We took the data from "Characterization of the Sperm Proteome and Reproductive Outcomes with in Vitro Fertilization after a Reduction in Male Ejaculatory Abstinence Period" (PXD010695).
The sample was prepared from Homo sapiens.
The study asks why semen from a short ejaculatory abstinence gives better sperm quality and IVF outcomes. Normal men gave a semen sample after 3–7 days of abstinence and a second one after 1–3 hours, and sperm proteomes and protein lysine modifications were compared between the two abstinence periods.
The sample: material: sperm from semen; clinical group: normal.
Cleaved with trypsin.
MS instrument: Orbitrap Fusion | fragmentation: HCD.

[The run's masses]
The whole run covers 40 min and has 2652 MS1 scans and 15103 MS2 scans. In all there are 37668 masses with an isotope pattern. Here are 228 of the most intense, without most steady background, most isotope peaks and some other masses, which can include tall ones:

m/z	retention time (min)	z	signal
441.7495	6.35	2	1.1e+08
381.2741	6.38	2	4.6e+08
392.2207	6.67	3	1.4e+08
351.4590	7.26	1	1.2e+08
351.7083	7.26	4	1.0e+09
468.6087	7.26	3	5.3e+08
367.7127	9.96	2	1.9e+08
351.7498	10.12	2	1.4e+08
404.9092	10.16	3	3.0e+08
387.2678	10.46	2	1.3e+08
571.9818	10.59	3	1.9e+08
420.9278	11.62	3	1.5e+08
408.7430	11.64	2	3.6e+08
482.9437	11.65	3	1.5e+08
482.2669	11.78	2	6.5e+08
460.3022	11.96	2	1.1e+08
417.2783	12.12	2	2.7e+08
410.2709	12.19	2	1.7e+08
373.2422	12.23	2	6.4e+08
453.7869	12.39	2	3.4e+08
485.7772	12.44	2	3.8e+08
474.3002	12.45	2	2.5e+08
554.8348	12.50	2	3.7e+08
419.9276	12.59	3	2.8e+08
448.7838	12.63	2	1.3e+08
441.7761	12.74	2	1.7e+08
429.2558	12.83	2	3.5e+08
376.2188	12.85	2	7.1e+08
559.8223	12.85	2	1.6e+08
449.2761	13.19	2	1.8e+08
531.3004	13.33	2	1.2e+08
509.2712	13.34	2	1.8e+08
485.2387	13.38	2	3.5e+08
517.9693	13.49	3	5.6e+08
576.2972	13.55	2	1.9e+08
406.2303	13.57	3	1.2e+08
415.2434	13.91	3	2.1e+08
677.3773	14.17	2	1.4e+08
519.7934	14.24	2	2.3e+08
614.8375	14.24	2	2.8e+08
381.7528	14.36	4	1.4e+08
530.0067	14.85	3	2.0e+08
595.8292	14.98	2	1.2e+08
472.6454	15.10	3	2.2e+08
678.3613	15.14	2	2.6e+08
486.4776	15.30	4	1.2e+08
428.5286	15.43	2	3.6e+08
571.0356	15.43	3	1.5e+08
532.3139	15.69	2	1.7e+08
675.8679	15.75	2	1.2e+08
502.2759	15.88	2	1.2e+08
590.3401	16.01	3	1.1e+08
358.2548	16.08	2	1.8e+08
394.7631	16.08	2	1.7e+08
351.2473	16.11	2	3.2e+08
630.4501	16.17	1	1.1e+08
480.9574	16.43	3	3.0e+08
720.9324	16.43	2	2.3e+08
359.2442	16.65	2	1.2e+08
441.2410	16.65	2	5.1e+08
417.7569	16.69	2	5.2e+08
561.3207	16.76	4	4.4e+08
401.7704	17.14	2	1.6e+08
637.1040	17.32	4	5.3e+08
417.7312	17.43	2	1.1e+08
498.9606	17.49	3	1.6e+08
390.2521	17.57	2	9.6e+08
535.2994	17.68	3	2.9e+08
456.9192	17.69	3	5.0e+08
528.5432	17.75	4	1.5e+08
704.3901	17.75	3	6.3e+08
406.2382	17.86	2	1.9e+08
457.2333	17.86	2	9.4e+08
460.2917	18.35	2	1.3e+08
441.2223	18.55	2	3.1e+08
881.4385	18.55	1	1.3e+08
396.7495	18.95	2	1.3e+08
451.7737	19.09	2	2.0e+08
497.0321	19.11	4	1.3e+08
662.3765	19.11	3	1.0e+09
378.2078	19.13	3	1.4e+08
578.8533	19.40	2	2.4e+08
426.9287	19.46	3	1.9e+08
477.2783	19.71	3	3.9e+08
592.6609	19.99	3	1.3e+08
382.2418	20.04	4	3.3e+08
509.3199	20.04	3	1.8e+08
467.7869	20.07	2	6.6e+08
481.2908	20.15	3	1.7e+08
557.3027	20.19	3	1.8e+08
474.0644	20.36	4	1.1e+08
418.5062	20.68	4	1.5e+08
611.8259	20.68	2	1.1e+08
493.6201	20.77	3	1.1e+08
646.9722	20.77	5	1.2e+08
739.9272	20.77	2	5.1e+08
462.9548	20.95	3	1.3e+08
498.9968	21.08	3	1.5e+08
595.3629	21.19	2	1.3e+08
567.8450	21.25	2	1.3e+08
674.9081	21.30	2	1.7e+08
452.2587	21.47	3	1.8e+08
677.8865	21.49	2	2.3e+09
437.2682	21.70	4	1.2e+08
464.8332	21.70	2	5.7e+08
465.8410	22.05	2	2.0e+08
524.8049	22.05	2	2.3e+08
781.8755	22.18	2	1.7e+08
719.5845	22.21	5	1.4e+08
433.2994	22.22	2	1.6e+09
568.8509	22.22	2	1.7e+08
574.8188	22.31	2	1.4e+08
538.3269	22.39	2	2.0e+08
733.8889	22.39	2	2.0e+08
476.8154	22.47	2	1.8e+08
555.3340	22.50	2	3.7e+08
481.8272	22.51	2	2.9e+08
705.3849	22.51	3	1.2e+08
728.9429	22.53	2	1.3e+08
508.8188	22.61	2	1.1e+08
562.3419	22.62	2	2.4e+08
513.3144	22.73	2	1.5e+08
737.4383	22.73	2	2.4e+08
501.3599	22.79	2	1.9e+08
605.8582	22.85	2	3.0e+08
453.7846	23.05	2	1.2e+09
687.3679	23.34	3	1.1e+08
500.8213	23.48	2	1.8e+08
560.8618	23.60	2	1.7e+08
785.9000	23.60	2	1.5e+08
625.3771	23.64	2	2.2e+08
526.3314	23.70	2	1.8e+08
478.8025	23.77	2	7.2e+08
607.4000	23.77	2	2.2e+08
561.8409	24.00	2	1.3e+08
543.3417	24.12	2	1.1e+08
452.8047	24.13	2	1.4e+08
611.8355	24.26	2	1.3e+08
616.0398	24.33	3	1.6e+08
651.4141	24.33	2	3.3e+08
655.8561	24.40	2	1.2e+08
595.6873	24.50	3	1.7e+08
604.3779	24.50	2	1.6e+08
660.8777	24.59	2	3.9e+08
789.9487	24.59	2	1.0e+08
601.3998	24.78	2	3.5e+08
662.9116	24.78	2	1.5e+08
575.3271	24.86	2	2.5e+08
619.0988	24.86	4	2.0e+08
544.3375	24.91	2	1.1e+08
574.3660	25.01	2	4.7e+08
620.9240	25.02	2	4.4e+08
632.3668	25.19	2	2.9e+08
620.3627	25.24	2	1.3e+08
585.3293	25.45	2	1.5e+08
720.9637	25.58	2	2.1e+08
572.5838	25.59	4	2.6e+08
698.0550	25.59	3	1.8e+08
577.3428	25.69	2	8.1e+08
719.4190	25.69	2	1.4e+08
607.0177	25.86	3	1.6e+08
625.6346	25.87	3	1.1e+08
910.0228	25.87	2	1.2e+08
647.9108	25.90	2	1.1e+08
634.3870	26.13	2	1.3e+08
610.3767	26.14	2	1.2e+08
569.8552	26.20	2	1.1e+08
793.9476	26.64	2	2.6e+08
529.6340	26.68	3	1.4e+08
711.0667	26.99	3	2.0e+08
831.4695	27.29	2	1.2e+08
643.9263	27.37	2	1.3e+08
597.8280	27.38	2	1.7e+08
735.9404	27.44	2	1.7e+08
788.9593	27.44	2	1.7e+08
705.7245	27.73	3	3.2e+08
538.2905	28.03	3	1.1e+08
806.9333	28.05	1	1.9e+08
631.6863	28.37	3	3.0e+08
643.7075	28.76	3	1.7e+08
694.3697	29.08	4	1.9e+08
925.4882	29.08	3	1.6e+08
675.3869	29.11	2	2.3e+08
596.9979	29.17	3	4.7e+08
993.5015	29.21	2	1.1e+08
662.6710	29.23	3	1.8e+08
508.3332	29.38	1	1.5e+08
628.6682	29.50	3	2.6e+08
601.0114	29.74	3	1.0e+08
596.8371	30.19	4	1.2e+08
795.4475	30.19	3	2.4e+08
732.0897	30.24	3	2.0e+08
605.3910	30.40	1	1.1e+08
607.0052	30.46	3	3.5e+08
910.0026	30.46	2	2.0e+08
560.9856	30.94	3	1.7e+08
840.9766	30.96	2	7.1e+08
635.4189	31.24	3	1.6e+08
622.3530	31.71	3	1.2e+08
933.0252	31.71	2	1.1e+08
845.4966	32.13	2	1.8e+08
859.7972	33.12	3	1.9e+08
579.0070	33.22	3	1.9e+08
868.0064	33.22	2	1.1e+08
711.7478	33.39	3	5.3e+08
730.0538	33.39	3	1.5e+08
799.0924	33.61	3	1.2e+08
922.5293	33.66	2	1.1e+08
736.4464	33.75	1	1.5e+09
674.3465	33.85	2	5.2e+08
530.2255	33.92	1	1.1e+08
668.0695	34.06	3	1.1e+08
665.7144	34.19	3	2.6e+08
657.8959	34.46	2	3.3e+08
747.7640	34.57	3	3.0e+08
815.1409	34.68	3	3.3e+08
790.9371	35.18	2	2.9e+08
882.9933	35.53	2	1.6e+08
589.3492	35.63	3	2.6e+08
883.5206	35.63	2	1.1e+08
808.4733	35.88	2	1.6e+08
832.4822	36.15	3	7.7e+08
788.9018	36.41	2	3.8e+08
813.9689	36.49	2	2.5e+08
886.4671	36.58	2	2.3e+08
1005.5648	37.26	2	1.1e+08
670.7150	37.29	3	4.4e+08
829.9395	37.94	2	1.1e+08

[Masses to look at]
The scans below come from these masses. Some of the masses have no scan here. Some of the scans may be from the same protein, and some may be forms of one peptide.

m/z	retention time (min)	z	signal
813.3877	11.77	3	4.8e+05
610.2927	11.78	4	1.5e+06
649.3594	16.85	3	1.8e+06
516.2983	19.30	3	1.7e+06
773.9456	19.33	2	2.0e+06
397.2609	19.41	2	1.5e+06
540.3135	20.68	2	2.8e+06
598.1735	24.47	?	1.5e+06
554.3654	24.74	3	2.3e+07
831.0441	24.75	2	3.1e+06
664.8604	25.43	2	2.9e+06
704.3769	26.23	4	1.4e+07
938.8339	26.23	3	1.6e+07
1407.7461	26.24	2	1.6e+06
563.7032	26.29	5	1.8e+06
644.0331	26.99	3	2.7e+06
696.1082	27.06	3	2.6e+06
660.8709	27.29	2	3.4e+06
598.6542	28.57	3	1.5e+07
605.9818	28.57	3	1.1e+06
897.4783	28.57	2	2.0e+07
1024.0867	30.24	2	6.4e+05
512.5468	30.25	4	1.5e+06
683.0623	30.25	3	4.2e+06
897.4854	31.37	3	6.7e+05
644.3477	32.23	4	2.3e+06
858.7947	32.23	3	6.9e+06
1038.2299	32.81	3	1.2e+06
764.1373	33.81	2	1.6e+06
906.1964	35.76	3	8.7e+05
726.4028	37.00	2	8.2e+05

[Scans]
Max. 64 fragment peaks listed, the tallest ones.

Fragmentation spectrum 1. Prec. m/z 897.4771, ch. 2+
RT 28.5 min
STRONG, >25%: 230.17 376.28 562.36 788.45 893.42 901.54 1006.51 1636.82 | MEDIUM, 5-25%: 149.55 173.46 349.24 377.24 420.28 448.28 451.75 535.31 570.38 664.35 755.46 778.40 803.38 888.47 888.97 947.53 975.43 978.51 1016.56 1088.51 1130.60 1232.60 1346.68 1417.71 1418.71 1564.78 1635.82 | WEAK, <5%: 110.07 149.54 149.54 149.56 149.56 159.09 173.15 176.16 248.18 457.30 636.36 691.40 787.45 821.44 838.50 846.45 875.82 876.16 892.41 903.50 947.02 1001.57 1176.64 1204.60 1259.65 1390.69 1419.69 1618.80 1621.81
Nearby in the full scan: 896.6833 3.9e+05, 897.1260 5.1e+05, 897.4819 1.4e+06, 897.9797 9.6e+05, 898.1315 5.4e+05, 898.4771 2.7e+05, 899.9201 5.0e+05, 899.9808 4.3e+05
Peak labels: y1 at 376.28; y2 at 562.36; y3 at 691.40; y4 at 788.45; y5 at 901.54; y6 at 1016.56; y7 at 1130.60; y8 at 1259.65; y9 at 1346.68; y10 at 1417.71; b1 at 377.24; b2 at 448.28; b3 at 535.31; b4 at 664.35; b5 at 778.40; b6 at 893.42; b7 at 1006.51; b9 at 1232.60; a1 at 349.24; a2 at 420.28; a4 at 636.36; a7 at 978.51; a9 at 1204.60; parent-H2O++ at 888.47; parent-NH3++ at 888.97; imm W at 159.09; intact tag at 230.17; y10 M+1 at 1418.71
Top candidate: (tmt)-FASENDLPEWK(tmt) - 0.99
From: Ran-specific GTPase-activating protein (RANBP1, P43487)

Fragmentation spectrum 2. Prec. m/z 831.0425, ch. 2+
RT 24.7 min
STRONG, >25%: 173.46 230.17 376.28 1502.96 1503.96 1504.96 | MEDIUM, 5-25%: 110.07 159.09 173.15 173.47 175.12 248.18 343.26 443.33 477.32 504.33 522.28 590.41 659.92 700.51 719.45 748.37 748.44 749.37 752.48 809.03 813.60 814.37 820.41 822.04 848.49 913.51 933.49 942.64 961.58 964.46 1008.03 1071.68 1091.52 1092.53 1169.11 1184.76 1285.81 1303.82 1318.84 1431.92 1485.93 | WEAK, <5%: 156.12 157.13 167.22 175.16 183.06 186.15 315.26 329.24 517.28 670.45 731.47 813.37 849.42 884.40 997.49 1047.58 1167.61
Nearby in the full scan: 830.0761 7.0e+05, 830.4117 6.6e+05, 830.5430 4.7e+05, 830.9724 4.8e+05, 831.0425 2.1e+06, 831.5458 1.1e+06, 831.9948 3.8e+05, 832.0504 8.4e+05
Peak labels: y1 at 376.28; y2 at 477.32; y3 at 590.41; y4 at 719.45; y5 at 848.49; y6 at 961.58; y7 at 1318.84; y7++ at 659.92; b1 at 343.26; b2 at 700.51; b3 at 813.60; b4 at 942.64; b5 at 1071.68; b6 at 1184.76; b7 at 1285.81; a1 at 315.26; parent-H2O++ at 822.04; intact tag at 230.17
Top candidate: (tmt)-LK(tmt)LEELTK(tmt) - 0.99
From: Transmembrane protein 120A (TMEM120A, Q9BXJ8)

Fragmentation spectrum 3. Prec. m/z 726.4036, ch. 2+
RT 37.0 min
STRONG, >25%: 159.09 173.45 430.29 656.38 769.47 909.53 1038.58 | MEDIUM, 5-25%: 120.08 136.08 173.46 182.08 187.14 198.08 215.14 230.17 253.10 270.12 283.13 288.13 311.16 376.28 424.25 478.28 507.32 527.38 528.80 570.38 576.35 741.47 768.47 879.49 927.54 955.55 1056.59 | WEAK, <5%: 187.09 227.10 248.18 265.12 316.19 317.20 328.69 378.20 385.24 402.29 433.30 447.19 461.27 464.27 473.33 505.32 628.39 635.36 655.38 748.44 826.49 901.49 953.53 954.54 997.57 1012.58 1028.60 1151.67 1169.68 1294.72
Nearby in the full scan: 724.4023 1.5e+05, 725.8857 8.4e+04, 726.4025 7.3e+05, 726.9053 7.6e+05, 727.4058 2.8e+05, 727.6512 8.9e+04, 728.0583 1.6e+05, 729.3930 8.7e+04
Peak labels: y1 at 182.08; y2 at 283.13; b1 at 317.20; b2 at 430.29; b4 at 656.38; b5 at 769.47; b6 at 955.55; b7 at 1056.59; b8 at 1169.68; y2-H2O at 265.12; y3-H2O at 378.20; b7-H2O at 1038.58; b8-H2O at 1151.67; a2 at 402.29; a4 at 628.39; a5 at 741.47; a6 at 927.54; a7 at 1028.60; int(TL-CO) at 187.14; int(TL) at 215.14; int(PE) at 227.10; int(WT-H2O) at 270.12; int(WT) at 288.13; int(TLT) at 316.19; imm Y at 136.08; imm W at 159.09; intact tag at 230.17
Top candidate: (tmt)-SLPEIWTLTY - 0.99
From: Elongator complex protein 1 (ELP1, O95163)

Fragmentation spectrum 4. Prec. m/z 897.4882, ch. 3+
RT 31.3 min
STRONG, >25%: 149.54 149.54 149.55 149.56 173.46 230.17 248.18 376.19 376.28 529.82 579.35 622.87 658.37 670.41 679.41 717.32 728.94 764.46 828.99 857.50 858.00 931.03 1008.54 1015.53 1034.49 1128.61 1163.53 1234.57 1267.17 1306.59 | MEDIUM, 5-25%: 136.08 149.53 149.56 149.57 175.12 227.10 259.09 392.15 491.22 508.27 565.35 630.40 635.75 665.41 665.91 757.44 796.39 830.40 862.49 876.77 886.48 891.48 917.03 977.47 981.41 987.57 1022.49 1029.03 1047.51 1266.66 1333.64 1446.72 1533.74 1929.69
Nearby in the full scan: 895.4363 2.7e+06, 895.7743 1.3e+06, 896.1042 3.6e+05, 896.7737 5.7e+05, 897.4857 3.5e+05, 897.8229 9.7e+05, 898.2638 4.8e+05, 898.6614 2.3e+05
Peak labels: y1 at 175.12; y4 at 376.19; y5 at 491.22; y7 at 717.32; y8 at 830.40; y9 at 977.47; y10 at 1034.49; y11 at 1163.53; y12 at 1234.57; y13 at 1333.64; y14 at 1446.72; y15 at 1533.74; b5++ at 529.82; b6++ at 579.35; b7++ at 622.87; b8++ at 679.41; b9++ at 728.94; b10++ at 764.46; b11++ at 828.99; b12++ at 857.50; b13++ at 931.03; b14++ at 987.57; b8-H2O++ at 670.41; parent-H2O+++ at 891.48; int(PE) at 227.10; intact tag at 230.17; b12++ M+1 at 858.00
Top candidate: (tmt)-EVK(tmt)NEVSLVAEGFLPEDGSGR - 0.99
From: Elongator complex protein 1 (ELP1, O95163)

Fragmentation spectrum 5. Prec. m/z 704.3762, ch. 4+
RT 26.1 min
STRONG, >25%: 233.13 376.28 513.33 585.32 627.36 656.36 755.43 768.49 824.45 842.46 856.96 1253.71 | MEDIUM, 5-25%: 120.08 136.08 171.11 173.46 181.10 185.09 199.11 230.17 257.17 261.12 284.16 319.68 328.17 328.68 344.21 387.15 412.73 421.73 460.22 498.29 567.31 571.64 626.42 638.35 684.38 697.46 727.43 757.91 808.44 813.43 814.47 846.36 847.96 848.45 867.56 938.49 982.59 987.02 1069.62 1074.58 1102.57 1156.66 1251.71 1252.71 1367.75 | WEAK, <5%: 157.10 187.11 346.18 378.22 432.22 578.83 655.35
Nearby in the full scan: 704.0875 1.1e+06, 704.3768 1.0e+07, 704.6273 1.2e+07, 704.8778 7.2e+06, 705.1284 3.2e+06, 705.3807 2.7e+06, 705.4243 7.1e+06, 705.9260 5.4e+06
Peak labels: y1 at 376.28; y2 at 513.33; y2++ at 257.17; y3 at 626.42; y4 at 697.46; y5 at 768.49; y6 at 867.56; y7 at 982.59; y8 at 1069.62; y9 at 1156.66; y9++ at 578.83; y10 at 1253.71; y10++ at 627.36; y11 at 1367.75; y11++ at 684.38; y12++ at 757.91; y13++ at 808.44; y14++ at 856.96; y14+++ at 571.64; y15++ at 938.49; y16++ at 987.02; b2 at 344.21; b4 at 498.29; b5 at 585.32; b6 at 656.36; b7 at 755.43; b8 at 842.46; b10 at 1102.57; y14-H2O++ at 847.96; y14-NH3++ at 848.45; b5-H2O at 567.31; b6-H2O at 638.35; b8-H2O at 824.45; a7 at 727.43; a8 at 814.47; a10 at 1074.58; int(SP-CO) at 157.10; int(AV) at 171.11; int(PT-H2O) at 181.10; int(SP) at 185.09; int(VS) at 187.11; int(PT) at 199.11; int(PY-CO) at 233.13; int(PY) at 261.12; int(PTF-H2O) at 328.17; int(PTF) at 346.18; int(PSSD) at 387.15; int(PTFN) at 460.22; imm F at 120.08; imm Y at 136.08; intact tag at 230.17
Top candidate: (tmt)-GGPGSAVSPYPTFNPSSDVAALHK(tmt) - 0.99
From: Annexin A1 (ANXA1, P04083)

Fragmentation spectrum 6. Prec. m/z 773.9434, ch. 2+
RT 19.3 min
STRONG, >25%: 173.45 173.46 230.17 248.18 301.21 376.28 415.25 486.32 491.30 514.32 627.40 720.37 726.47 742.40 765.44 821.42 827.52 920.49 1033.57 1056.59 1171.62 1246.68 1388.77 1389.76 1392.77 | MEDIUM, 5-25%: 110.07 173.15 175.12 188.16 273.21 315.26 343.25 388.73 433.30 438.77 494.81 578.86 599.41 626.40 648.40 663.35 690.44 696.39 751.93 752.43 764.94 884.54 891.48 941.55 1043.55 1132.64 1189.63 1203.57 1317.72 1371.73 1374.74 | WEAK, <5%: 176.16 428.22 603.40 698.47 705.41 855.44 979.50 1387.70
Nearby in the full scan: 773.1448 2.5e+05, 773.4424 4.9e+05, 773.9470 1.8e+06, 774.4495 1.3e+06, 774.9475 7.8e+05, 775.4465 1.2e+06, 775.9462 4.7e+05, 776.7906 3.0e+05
Peak labels: y1 at 376.28; y2 at 491.30; y4 at 663.35; y5 at 720.37; y6 at 821.42; y7 at 920.49; y8 at 1033.57; y9 at 1132.64; y10 at 1246.68; b1 at 301.21; b2 at 415.25; b3 at 514.32; b4 at 627.40; b5 at 726.47; b6 at 827.52; b7 at 884.54; b9 at 1056.59; b10 at 1171.62; a1 at 273.21; a3 at 486.32; a4 at 599.41; a5 at 698.47; parent-H2O++ at 764.94; parent-NH3++ at 765.44; intact tag at 230.17
Top candidate: (tmt)-ANVIVTGGDDK(tmt) - 0.99
From: WD repeat-containing protein 64 (WDR64, B1ANS9)

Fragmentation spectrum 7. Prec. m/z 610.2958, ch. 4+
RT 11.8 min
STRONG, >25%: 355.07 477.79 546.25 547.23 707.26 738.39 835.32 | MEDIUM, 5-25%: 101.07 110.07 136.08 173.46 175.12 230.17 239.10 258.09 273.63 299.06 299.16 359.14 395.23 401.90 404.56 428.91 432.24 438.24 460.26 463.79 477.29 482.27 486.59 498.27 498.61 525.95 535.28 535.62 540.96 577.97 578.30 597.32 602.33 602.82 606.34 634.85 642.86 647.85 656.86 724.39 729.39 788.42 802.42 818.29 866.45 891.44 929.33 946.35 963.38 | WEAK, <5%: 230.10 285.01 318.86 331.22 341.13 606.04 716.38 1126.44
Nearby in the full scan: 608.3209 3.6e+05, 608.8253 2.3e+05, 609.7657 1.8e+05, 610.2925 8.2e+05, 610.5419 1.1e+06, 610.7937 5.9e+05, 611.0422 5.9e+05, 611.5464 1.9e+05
Peak labels: y1 at 175.12; y4 at 547.23; y5 at 707.26; y6 at 835.32; y7 at 963.38; y8 at 1126.44; b1 at 331.22; b2 at 460.26; b3 at 597.32; b3++ at 299.16; b4++ at 477.79; b4+++ at 318.86; b6++ at 606.34; b6+++ at 404.56; b7++ at 656.86; b7+++ at 438.24; b8++ at 738.39; b9++ at 802.42; b9+++ at 535.28; b10++ at 866.45; b10+++ at 577.97; y6-NH3 at 818.29; y7-NH3 at 946.35; b7-H2O++ at 647.85; b8-H2O++ at 729.39; parent-NH3++++ at 606.04; int(PC(cam)-CO) at 230.10; int(PC(cam)) at 258.09; int(PC(cam)T-H2O) at 341.13; int(PC(cam)T) at 359.14; imm Q at 101.07; imm H at 110.07; imm Y at 136.08; intact tag at 230.17; b9+++ M+1 at 535.62; b10+++ M+1 at 578.30
Top candidate: (tmt)-TEHK(tmt)PC(cam)TYQQC(cam)PC(cam)N(deam)R - 0.85; or something else - 0.15
From: Protein MENT (MENT, Q9BUN1)

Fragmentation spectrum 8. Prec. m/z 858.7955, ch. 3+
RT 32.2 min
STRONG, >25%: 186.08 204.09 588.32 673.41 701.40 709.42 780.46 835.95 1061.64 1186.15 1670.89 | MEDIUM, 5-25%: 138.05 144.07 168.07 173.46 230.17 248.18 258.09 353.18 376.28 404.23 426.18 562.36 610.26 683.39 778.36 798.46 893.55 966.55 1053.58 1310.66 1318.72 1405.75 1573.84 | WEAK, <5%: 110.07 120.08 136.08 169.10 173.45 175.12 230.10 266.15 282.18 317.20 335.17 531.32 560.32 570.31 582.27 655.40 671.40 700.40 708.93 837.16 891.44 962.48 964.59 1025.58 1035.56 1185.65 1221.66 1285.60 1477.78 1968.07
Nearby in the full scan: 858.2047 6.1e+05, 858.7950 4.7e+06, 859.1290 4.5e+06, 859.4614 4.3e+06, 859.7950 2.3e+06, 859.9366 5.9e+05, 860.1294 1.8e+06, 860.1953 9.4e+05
Peak labels: y1 at 376.28; y2 at 562.36; y3 at 709.42; y4 at 780.46; y5 at 893.55; y6 at 964.59; y7 at 1061.64; y7++ at 531.32; y8 at 1221.66; y9 at 1318.72; y10 at 1405.75; y12 at 1573.84; y13 at 1670.89; y13++ at 835.95; y16 at 1968.07; b1 at 317.20; b2 at 404.23; b4 at 588.32; b5 at 701.40; b6 at 798.46; b8 at 966.55; b9 at 1053.58; b11 at 1310.66; b4-H2O at 570.31; b5-H2O at 683.39; b9-H2O at 1035.56; a4 at 560.32; a5 at 673.41; a9 at 1025.58; HexNAc fragment at 138.05; HexNAc fragment at 144.07; HexNAc-2H2O at 168.07; HexNAc-H2O at 186.08; HexNAc at 204.09; Y0++ at 1186.15; int(PA) at 169.10; int(PC(cam)-CO) at 230.10; int(PC(cam)) at 258.09; int(PPA) at 266.15; int(PAL) at 282.18; int(PPAS) at 353.18; int(PC(cam)PA) at 426.18; imm F at 120.08; intact tag at 230.17
Top candidate: (tmt)-SSPSLPPASPC(cam)PALAFWK(tmt) plus O-linked sugar of composition HexNAc1 (+203.079 Da), site not determined - 0.90
From: Protein MENT (MENT, Q9BUN1)

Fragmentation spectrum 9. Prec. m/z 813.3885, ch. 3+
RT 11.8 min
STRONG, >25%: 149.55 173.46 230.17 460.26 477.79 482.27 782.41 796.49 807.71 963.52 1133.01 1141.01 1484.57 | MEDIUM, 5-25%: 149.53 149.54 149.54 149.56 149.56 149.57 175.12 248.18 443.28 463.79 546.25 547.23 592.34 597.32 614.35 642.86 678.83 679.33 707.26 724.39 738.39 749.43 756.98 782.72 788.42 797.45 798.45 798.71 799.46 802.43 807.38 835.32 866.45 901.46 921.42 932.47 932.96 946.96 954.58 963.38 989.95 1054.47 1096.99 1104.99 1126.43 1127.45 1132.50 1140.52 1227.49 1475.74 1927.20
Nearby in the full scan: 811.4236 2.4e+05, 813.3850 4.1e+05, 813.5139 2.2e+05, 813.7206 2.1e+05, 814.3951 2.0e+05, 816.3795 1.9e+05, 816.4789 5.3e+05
Same neutral mass as scan 7, in a different charge state and at about the same time. The peaks in common include scan 7's b8++, b9++, b10++, y1, y4, y5, y6 and y7.
Peak labels: y1 at 175.12; y4 at 547.23; y5 at 707.26; y6 at 835.32; y7 at 963.38; y9 at 1227.49; y11 at 1484.57; y12++ at 921.42; y13++ at 989.95; y14++ at 1054.47; b2 at 460.26; b3 at 597.32; b4 at 954.58; b4++ at 477.79; b8++ at 738.39; b9++ at 802.43; b10++ at 866.45; parent-H2O+++ at 807.38; parent-NH3+++ at 807.71; intact tag at 230.17
Top candidate: (tmt)-TEHK(tmt)PC(cam)TYQQC(cam)PC(cam)N(deam)R - 0.95
From: Protein MENT (MENT, Q9BUN1)

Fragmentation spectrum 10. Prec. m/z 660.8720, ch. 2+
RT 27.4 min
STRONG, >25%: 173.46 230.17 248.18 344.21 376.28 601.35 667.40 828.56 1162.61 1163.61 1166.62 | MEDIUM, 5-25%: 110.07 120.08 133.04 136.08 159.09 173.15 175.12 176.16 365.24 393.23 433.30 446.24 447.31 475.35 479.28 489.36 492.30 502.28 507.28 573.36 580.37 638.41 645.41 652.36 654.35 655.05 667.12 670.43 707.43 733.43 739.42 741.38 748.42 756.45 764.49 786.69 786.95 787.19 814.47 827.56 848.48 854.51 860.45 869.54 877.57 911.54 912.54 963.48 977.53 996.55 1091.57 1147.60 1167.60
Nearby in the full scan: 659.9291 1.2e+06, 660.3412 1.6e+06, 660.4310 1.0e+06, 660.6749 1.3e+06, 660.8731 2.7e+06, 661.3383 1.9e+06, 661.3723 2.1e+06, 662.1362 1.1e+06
Peak labels: y1 at 376.28; y2 at 433.30; y3 at 580.37; y4 at 667.40; y5 at 814.47; y6 at 977.53; b1 at 344.21; b2 at 507.28; b3 at 654.35; b4 at 741.38; a2 at 479.28; parent-NH3++ at 652.36; imm F at 120.08; imm Y at 136.08; intact tag at 230.17
Top candidate: (tmt)-NYFSFGK(tmt) - 0.99
From: Transmembrane protein 87A (TMEM87A, Q8NBN3)
Likely interfering peptide: (tmt)-SQGVFC(cam)C(cam)GPSPLTAIR, 3+, precursor 660.34. Ions: y1 at 175.12; b3 at 502.28; b4 at 601.35; y6 at 670.43; b5 at 748.42; y8 at 854.51; y9 at 911.54

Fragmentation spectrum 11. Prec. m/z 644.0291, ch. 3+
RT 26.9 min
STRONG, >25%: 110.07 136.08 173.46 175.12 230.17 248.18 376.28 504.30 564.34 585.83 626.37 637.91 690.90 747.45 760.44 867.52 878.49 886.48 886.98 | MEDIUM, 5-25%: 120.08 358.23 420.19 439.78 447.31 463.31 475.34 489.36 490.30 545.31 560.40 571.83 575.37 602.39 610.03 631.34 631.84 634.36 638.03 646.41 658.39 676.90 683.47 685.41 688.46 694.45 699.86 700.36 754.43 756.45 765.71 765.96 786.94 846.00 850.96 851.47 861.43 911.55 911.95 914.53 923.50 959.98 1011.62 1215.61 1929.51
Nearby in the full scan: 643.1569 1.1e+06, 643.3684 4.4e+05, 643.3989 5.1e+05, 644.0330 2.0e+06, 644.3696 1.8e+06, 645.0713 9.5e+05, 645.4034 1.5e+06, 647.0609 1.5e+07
Peak labels: y1 at 175.12; y6 at 760.44; y7 at 923.50; y9 at 1215.61; y10++ at 786.94; b1 at 358.23; b3++ at 439.78; b4++ at 504.30; b5++ at 585.83; b6++ at 634.36; b7++ at 690.90; b8++ at 747.45; b10++ at 878.49; y3-NH3 at 420.19; parent-H2O+++ at 638.03; imm F at 120.08; imm Y at 136.08; intact tag at 230.17
Top candidate: (tmt)-QK(tmt)YEYPLIFDR - 0.90
From: WD repeat-containing protein 64 (WDR64, B1ANS9)

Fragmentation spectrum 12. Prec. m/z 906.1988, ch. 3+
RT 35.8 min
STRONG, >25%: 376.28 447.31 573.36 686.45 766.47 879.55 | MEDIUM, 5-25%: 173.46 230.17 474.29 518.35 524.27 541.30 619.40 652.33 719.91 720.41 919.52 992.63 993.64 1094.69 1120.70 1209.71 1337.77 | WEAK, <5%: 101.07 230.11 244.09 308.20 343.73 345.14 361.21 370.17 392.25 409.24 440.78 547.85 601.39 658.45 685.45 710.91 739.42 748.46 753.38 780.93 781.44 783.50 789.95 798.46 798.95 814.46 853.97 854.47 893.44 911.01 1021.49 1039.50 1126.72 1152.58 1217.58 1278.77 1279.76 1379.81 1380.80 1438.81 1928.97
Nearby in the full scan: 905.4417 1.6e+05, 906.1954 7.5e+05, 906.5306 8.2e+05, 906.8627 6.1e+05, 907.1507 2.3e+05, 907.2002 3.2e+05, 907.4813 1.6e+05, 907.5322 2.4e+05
Peak labels: y1 at 376.28; y2 at 447.31; y3 at 518.35; y4 at 619.40; y5 at 766.47; y6 at 879.55; y7 at 992.63; y8 at 1120.70; y10 at 1278.77; y11 at 1379.81; b1 at 361.21; b2 at 474.29; b3 at 573.36; b4 at 686.45; b5 at 783.50; b7 at 993.64; b8 at 1094.69; b9 at 1209.71; b10 at 1337.77; b11 at 1438.81; y4-H2O at 601.39; y5-H2O at 748.46; a4 at 658.45; int(QT) at 230.11; int(DQ) at 244.09; int(LPP) at 308.20; int(TDQ) at 345.14; int(PPLT) at 409.24; int(PPLTD) at 524.27; int(PPLTDQ) at 652.33; imm Q at 101.07; intact tag at 230.17; y10 M+1 at 1279.76; y11 M+1 at 1380.80
Top candidate: (tmt)-MIVLPPLTDQTGTQLIFTAAK(tmt) - 0.99
From: Protein unc-13 homolog B (UNC13B, O14795)

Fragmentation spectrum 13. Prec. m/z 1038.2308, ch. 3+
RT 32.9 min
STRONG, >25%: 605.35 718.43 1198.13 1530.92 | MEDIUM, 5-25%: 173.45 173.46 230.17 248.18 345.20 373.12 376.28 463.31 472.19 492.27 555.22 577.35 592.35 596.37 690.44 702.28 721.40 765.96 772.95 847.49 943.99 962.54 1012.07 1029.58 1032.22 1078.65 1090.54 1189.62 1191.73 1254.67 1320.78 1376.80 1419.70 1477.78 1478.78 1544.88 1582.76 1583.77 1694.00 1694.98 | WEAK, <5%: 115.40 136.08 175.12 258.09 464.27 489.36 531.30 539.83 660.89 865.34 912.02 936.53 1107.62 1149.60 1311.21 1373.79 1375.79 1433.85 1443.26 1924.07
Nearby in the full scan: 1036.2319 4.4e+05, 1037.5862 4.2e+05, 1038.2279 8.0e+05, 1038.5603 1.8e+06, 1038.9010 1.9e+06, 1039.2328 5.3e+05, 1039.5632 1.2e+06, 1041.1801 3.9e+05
Peak labels: y1 at 376.28; y2 at 463.31; y3 at 592.35; y4 at 721.40; y5 at 1078.65; y5++ at 539.83; y6 at 1191.73; y6++ at 596.37; y7 at 1320.78; y7++ at 660.89; y8 at 1433.85; y9 at 1530.92; y9++ at 765.96; y10++ at 847.49; y11++ at 912.02; y12 at 1924.07; y12++ at 962.54; y13++ at 1012.07; y15++ at 1149.60; y16++ at 1198.13; y17++ at 1254.67; y18++ at 1311.21; b1 at 345.20; b2 at 492.27; b3 at 605.35; b4 at 718.43; b7 at 1090.54; b8 at 1189.62; b10 at 1419.70; b11 at 1582.76; a2 at 464.27; a3 at 577.35; a4 at 690.44; parent-H2O+++ at 1032.22; int(PC(cam)) at 258.09; int(PC(cam)D) at 373.12; int(PC(cam)DV) at 472.19; int(PC(cam)DVTE) at 702.28; imm Y at 136.08; intact tag at 230.17; b11 M+1 at 1583.77
Top candidate: (tmt)-DFILPC(cam)DVTEYPIEIK(tmt)EESK(tmt) - 0.99
From: WD repeat-containing protein 64 (WDR64, B1ANS9)

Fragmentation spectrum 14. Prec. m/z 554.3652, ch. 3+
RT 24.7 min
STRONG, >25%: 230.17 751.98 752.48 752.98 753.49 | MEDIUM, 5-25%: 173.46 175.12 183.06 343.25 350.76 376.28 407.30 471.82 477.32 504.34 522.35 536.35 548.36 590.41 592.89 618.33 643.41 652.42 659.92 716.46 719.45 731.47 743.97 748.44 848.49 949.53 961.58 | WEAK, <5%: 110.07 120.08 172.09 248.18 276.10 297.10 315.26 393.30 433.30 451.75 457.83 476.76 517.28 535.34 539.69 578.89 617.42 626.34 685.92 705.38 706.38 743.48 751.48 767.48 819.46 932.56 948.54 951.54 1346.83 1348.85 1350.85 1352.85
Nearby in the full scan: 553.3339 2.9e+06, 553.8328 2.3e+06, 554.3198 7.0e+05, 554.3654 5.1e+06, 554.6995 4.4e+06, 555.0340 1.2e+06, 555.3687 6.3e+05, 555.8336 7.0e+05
Same neutral mass as scan 2, at another charge and at about the same time. Recurring here: that scan's b1, y1, y2, y3, y4, y5, y6 and y7++.
Peak labels: y1 at 376.28; y2 at 477.32; y3 at 590.41; y4 at 719.45; y5 at 848.49; y6 at 961.58; y7++ at 659.92; b1 at 343.25; b2++ at 350.76; b3++ at 407.30; b4++ at 471.82; b5++ at 536.35; b6++ at 592.89; b7++ at 643.41; a1 at 315.26; parent-H2O+++ at 548.36; intact tag at 230.17
Top candidate: (tmt)-LK(tmt)LEELTK(tmt) - 0.99
From: Transmembrane protein 120A (TMEM120A, Q9BXJ8)

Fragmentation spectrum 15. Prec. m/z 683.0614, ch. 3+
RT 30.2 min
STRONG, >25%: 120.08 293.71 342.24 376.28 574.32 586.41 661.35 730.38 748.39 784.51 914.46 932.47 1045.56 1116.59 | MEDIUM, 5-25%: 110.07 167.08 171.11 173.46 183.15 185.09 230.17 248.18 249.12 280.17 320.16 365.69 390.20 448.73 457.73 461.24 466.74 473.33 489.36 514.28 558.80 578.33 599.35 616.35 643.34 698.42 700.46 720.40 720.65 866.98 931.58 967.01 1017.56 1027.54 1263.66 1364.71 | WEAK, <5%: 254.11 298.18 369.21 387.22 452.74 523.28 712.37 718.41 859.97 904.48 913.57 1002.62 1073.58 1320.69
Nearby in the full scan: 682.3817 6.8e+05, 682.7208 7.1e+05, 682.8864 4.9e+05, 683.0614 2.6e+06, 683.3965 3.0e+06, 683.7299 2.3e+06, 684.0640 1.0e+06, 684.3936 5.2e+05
Peak labels: y1 at 376.28; y2 at 489.36; y3 at 586.41; y3++ at 293.71; y4++ at 342.24; y5 at 784.51; y6 at 931.58; y7 at 1002.62; b1 at 390.20; b2 at 461.24; b3 at 574.32; b4 at 661.35; b5 at 748.39; b7 at 932.47; b8 at 1045.56; b9 at 1116.59; b10 at 1263.66; b11 at 1364.71; y6-H2O at 913.57; b4-H2O at 643.34; b5-H2O at 730.38; b7-H2O at 914.46; b8-H2O at 1027.54; a7 at 904.48; a8 at 1017.56; int(SP-H2O) at 167.08; int(SP) at 185.09; int(FT) at 249.12; int(PSL-H2O) at 280.17; int(PSL) at 298.18; int(AFT) at 320.16; int(PSLA) at 369.21; imm F at 120.08; intact tag at 230.17
Top candidate: (tmt)-C(cam)ALSSPSLAFTPPIK(tmt) - 0.99
From: Nucleoporin NUP35 (NUP35, Q8NFH5)

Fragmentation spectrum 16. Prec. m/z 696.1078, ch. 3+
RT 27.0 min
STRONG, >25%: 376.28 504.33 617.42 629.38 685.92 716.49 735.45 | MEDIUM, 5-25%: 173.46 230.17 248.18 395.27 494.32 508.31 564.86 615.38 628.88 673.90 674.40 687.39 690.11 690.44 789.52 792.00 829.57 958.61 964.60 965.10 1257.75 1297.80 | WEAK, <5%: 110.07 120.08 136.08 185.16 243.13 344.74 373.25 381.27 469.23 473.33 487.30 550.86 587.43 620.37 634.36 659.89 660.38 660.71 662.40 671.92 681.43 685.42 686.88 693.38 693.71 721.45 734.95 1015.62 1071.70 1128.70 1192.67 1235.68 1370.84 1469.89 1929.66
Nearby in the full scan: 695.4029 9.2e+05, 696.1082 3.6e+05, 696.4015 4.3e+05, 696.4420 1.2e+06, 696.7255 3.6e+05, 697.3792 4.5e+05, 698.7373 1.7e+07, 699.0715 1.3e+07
Peak labels: y1 at 376.28; y2 at 504.33; y3 at 617.42; y4 at 716.49; y5 at 829.57; y6 at 958.61; y7 at 1071.70; y9 at 1297.80; b1 at 587.43; b2++ at 344.74; b3 at 789.52; b3++ at 395.27; b5 at 1015.62; b5++ at 508.31; b6 at 1128.70; b6++ at 564.86; b7 at 1257.75; b7++ at 629.38; b8 at 1370.84; b8++ at 685.92; b9 at 1469.89; b9++ at 735.45; b10++ at 792.00; y2-NH3 at 487.30; b7-H2O++ at 620.37; parent-H2O+++ at 690.11; parent-NH3+++ at 690.44; int(EL) at 243.13; int(PELE) at 469.23; intact tag at 230.17
Top candidate: (tmt)-K(tmt)TTPELEIVLQK(tmt) - 0.99
From: Elongator complex protein 1 (ELP1, O95163)

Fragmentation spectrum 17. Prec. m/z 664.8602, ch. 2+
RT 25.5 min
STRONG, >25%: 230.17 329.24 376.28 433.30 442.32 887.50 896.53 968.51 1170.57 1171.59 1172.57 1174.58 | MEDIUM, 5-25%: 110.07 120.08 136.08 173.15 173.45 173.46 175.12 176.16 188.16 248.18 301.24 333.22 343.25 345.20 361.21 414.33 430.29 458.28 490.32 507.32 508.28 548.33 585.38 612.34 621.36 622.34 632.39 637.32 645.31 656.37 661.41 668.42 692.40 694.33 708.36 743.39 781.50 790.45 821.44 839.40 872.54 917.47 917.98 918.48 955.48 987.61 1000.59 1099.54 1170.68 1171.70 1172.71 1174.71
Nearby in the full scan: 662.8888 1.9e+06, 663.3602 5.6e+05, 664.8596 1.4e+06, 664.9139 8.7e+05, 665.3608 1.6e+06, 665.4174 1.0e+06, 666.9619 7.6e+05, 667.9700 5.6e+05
Peak labels: y1 at 376.28; y2 at 433.30; y3 at 490.32; y4 at 621.36; y5 at 692.40; y6 at 821.44; y7 at 968.51; b1 at 361.21; b2 at 508.28; b3 at 637.32; b4 at 708.36; b5 at 839.40; a1 at 333.22; imm F at 120.08; intact tag at 230.17
Top candidate: (tmt)-MFEAMGGK(tmt) - 0.99
From: Protein unc-13 homolog B (UNC13B, O14795) (or a close relative)

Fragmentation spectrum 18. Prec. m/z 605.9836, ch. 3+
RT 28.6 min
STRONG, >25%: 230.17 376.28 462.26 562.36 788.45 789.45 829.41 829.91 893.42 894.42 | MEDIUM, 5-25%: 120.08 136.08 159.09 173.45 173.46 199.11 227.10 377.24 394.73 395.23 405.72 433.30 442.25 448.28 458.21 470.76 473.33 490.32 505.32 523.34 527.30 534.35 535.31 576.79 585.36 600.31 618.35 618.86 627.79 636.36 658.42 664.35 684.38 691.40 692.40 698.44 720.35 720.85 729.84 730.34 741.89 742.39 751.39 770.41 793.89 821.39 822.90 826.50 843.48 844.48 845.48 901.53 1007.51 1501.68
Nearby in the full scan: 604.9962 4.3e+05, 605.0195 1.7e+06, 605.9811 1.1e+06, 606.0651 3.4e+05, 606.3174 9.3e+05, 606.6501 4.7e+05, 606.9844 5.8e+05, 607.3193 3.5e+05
Relative to scan 1, this peptide measures about 21.99 Da heavier. The peaks in common include that scan's b2, b3, b4, y1, y2, y3, y4 and y5.
Peak labels: y1 at 376.28; y2 at 562.36; y3 at 691.40; y4 at 788.45; y4++ at 394.73; y5 at 901.53; y7++ at 576.79; y10++ at 720.35; b1 at 377.24; b2 at 448.28; b3 at 535.31; b4 at 664.35; a4 at 636.36; parent-NH3+++ at 600.31; imm F at 120.08; imm W at 159.09; intact tag at 230.17; y10++ M+1 at 720.85
Top candidate: (tmt)-FASENDLPEWK(tmt) and a sodium ion in place of a proton (+21.982 Da), position not fixed by the fragments - 0.90
From: Ran-specific GTPase-activating protein (RANBP1, P43487)

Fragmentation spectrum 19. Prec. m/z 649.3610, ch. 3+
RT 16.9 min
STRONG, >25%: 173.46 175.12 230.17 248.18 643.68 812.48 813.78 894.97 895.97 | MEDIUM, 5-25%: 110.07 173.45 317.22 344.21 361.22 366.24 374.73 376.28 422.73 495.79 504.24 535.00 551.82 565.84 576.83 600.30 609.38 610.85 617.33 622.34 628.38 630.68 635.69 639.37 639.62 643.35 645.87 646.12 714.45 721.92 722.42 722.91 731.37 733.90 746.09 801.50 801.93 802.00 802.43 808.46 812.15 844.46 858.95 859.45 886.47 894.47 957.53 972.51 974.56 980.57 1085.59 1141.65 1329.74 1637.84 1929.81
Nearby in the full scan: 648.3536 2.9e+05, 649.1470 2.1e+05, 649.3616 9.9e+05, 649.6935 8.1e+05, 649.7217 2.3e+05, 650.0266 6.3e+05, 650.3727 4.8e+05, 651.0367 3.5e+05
Peak labels: y1 at 175.12; y4++ at 366.24; y6 at 974.56; y7++ at 551.82; y9 at 1329.74; y10++ at 721.92; y11++ at 801.93; b1 at 344.21; b2 at 504.24; b3 at 617.33; b4 at 731.37; b5 at 844.46; b6 at 972.51; y4-NH3 at 714.45; y6-NH3 at 957.53; y7-NH3 at 1085.59; b3-NH3 at 600.30; parent-H2O+++ at 643.35; parent-NH3+++ at 643.68; intact tag at 230.17; y10++ M+1 at 722.42; y11++ M+1 at 802.43
Top candidate: (tmt)-NC(cam)INLQNEAQK(tmt)R - 0.99
From: IQ motif and ubiquitin-like domain-containing protein (IQUB, Q8NA54)

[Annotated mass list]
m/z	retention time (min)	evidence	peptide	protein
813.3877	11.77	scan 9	(tmt)-TEHK(tmt)PC(cam)TYQQC(cam)PC(cam)N(deam)R	MENT
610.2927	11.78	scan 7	(tmt)-TEHK(tmt)PC(cam)TYQQC(cam)PC(cam)N(deam)R	MENT
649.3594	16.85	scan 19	(tmt)-NC(cam)INLQNEAQK(tmt)R	IQUB
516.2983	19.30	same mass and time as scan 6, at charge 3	(tmt)-ANVIVTGGDDK(tmt)	WDR64
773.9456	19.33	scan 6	(tmt)-ANVIVTGGDDK(tmt)	WDR64
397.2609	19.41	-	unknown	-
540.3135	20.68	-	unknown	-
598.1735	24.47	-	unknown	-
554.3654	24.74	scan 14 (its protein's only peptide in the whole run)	(tmt)-LK(tmt)LEELTK(tmt)	TMEM120A (rests on one peptide)
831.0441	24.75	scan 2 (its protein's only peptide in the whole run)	(tmt)-LK(tmt)LEELTK(tmt)	TMEM120A (rests on one peptide)
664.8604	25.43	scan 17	(tmt)-MFEAMGGK(tmt)	UNC13B (or a close relative)
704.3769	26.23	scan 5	(tmt)-GGPGSAVSPYPTFNPSSDVAALHK(tmt)	ANXA1
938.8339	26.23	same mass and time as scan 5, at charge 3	(tmt)-GGPGSAVSPYPTFNPSSDVAALHK(tmt)	ANXA1
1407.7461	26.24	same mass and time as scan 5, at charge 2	(tmt)-GGPGSAVSPYPTFNPSSDVAALHK(tmt)	ANXA1
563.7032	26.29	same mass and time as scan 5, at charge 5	(tmt)-GGPGSAVSPYPTFNPSSDVAALHK(tmt)	ANXA1
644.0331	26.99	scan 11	(tmt)-QK(tmt)YEYPLIFDR	WDR64
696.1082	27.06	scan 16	(tmt)-K(tmt)TTPELEIVLQK(tmt)	ELP1
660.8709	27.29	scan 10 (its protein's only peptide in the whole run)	(tmt)-NYFSFGK(tmt)	TMEM87A (rests on one peptide)
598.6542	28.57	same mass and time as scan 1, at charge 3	(tmt)-FASENDLPEWK(tmt)	RANBP1
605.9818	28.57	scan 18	(tmt)-FASENDLPEWK(tmt) with a sodium ion in place of a proton (+21.982 Da); the site is not settled	RANBP1
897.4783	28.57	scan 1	(tmt)-FASENDLPEWK(tmt)	RANBP1
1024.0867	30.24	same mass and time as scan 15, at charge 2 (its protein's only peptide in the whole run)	(tmt)-C(cam)ALSSPSLAFTPPIK(tmt)	NUP35 (rests on one peptide)
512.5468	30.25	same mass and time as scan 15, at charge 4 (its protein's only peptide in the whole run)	(tmt)-C(cam)ALSSPSLAFTPPIK(tmt)	NUP35 (rests on one peptide)
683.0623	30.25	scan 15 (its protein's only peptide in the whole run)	(tmt)-C(cam)ALSSPSLAFTPPIK(tmt)	NUP35 (rests on one peptide)
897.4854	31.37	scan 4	(tmt)-EVK(tmt)NEVSLVAEGFLPEDGSGR	ELP1
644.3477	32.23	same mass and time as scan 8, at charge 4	(tmt)-SSPSLPPASPC(cam)PALAFWK(tmt) and O-linked sugar of composition HexNAc1 (+203.079 Da), position not fixed by the fragments	MENT
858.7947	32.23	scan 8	(tmt)-SSPSLPPASPC(cam)PALAFWK(tmt) and O-linked sugar of composition HexNAc1 (+203.079 Da), position not fixed by the fragments	MENT
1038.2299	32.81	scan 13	(tmt)-DFILPC(cam)DVTEYPIEIK(tmt)EESK(tmt)	WDR64
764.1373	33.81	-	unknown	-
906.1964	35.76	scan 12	(tmt)-MIVLPPLTDQTGTQLIFTAAK(tmt)	UNC13B
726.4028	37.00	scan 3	(tmt)-SLPEIWTLTY	ELP1

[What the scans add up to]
- Scans 3, 4 and 16: 3 peptides of Elongator complex protein 1 (ELP1, O95163). These scans cover residues 50-70, 846-857 and 1269-1278 of its 1332 residues.
- Scans 6, 11 and 13: 3 peptides of WD repeat-containing protein 64 (WDR64, B1ANS9). These scans cover residues 335-345, 918-937 and 942-952 of its 1081 residues.
- Scans 7, 8 and 9: 2 peptides of Protein MENT (MENT, Q9BUN1). These scans cover residues 243-257 and 296-313 of its 341 residues.
- Scans 12 and 17: 2 peptides of Protein unc-13 homolog B (UNC13B, O14795). These scans cover residues 1187-1194 and 1307-1327 of its 1591 residues. 1 of the peptides could also come from a close relative.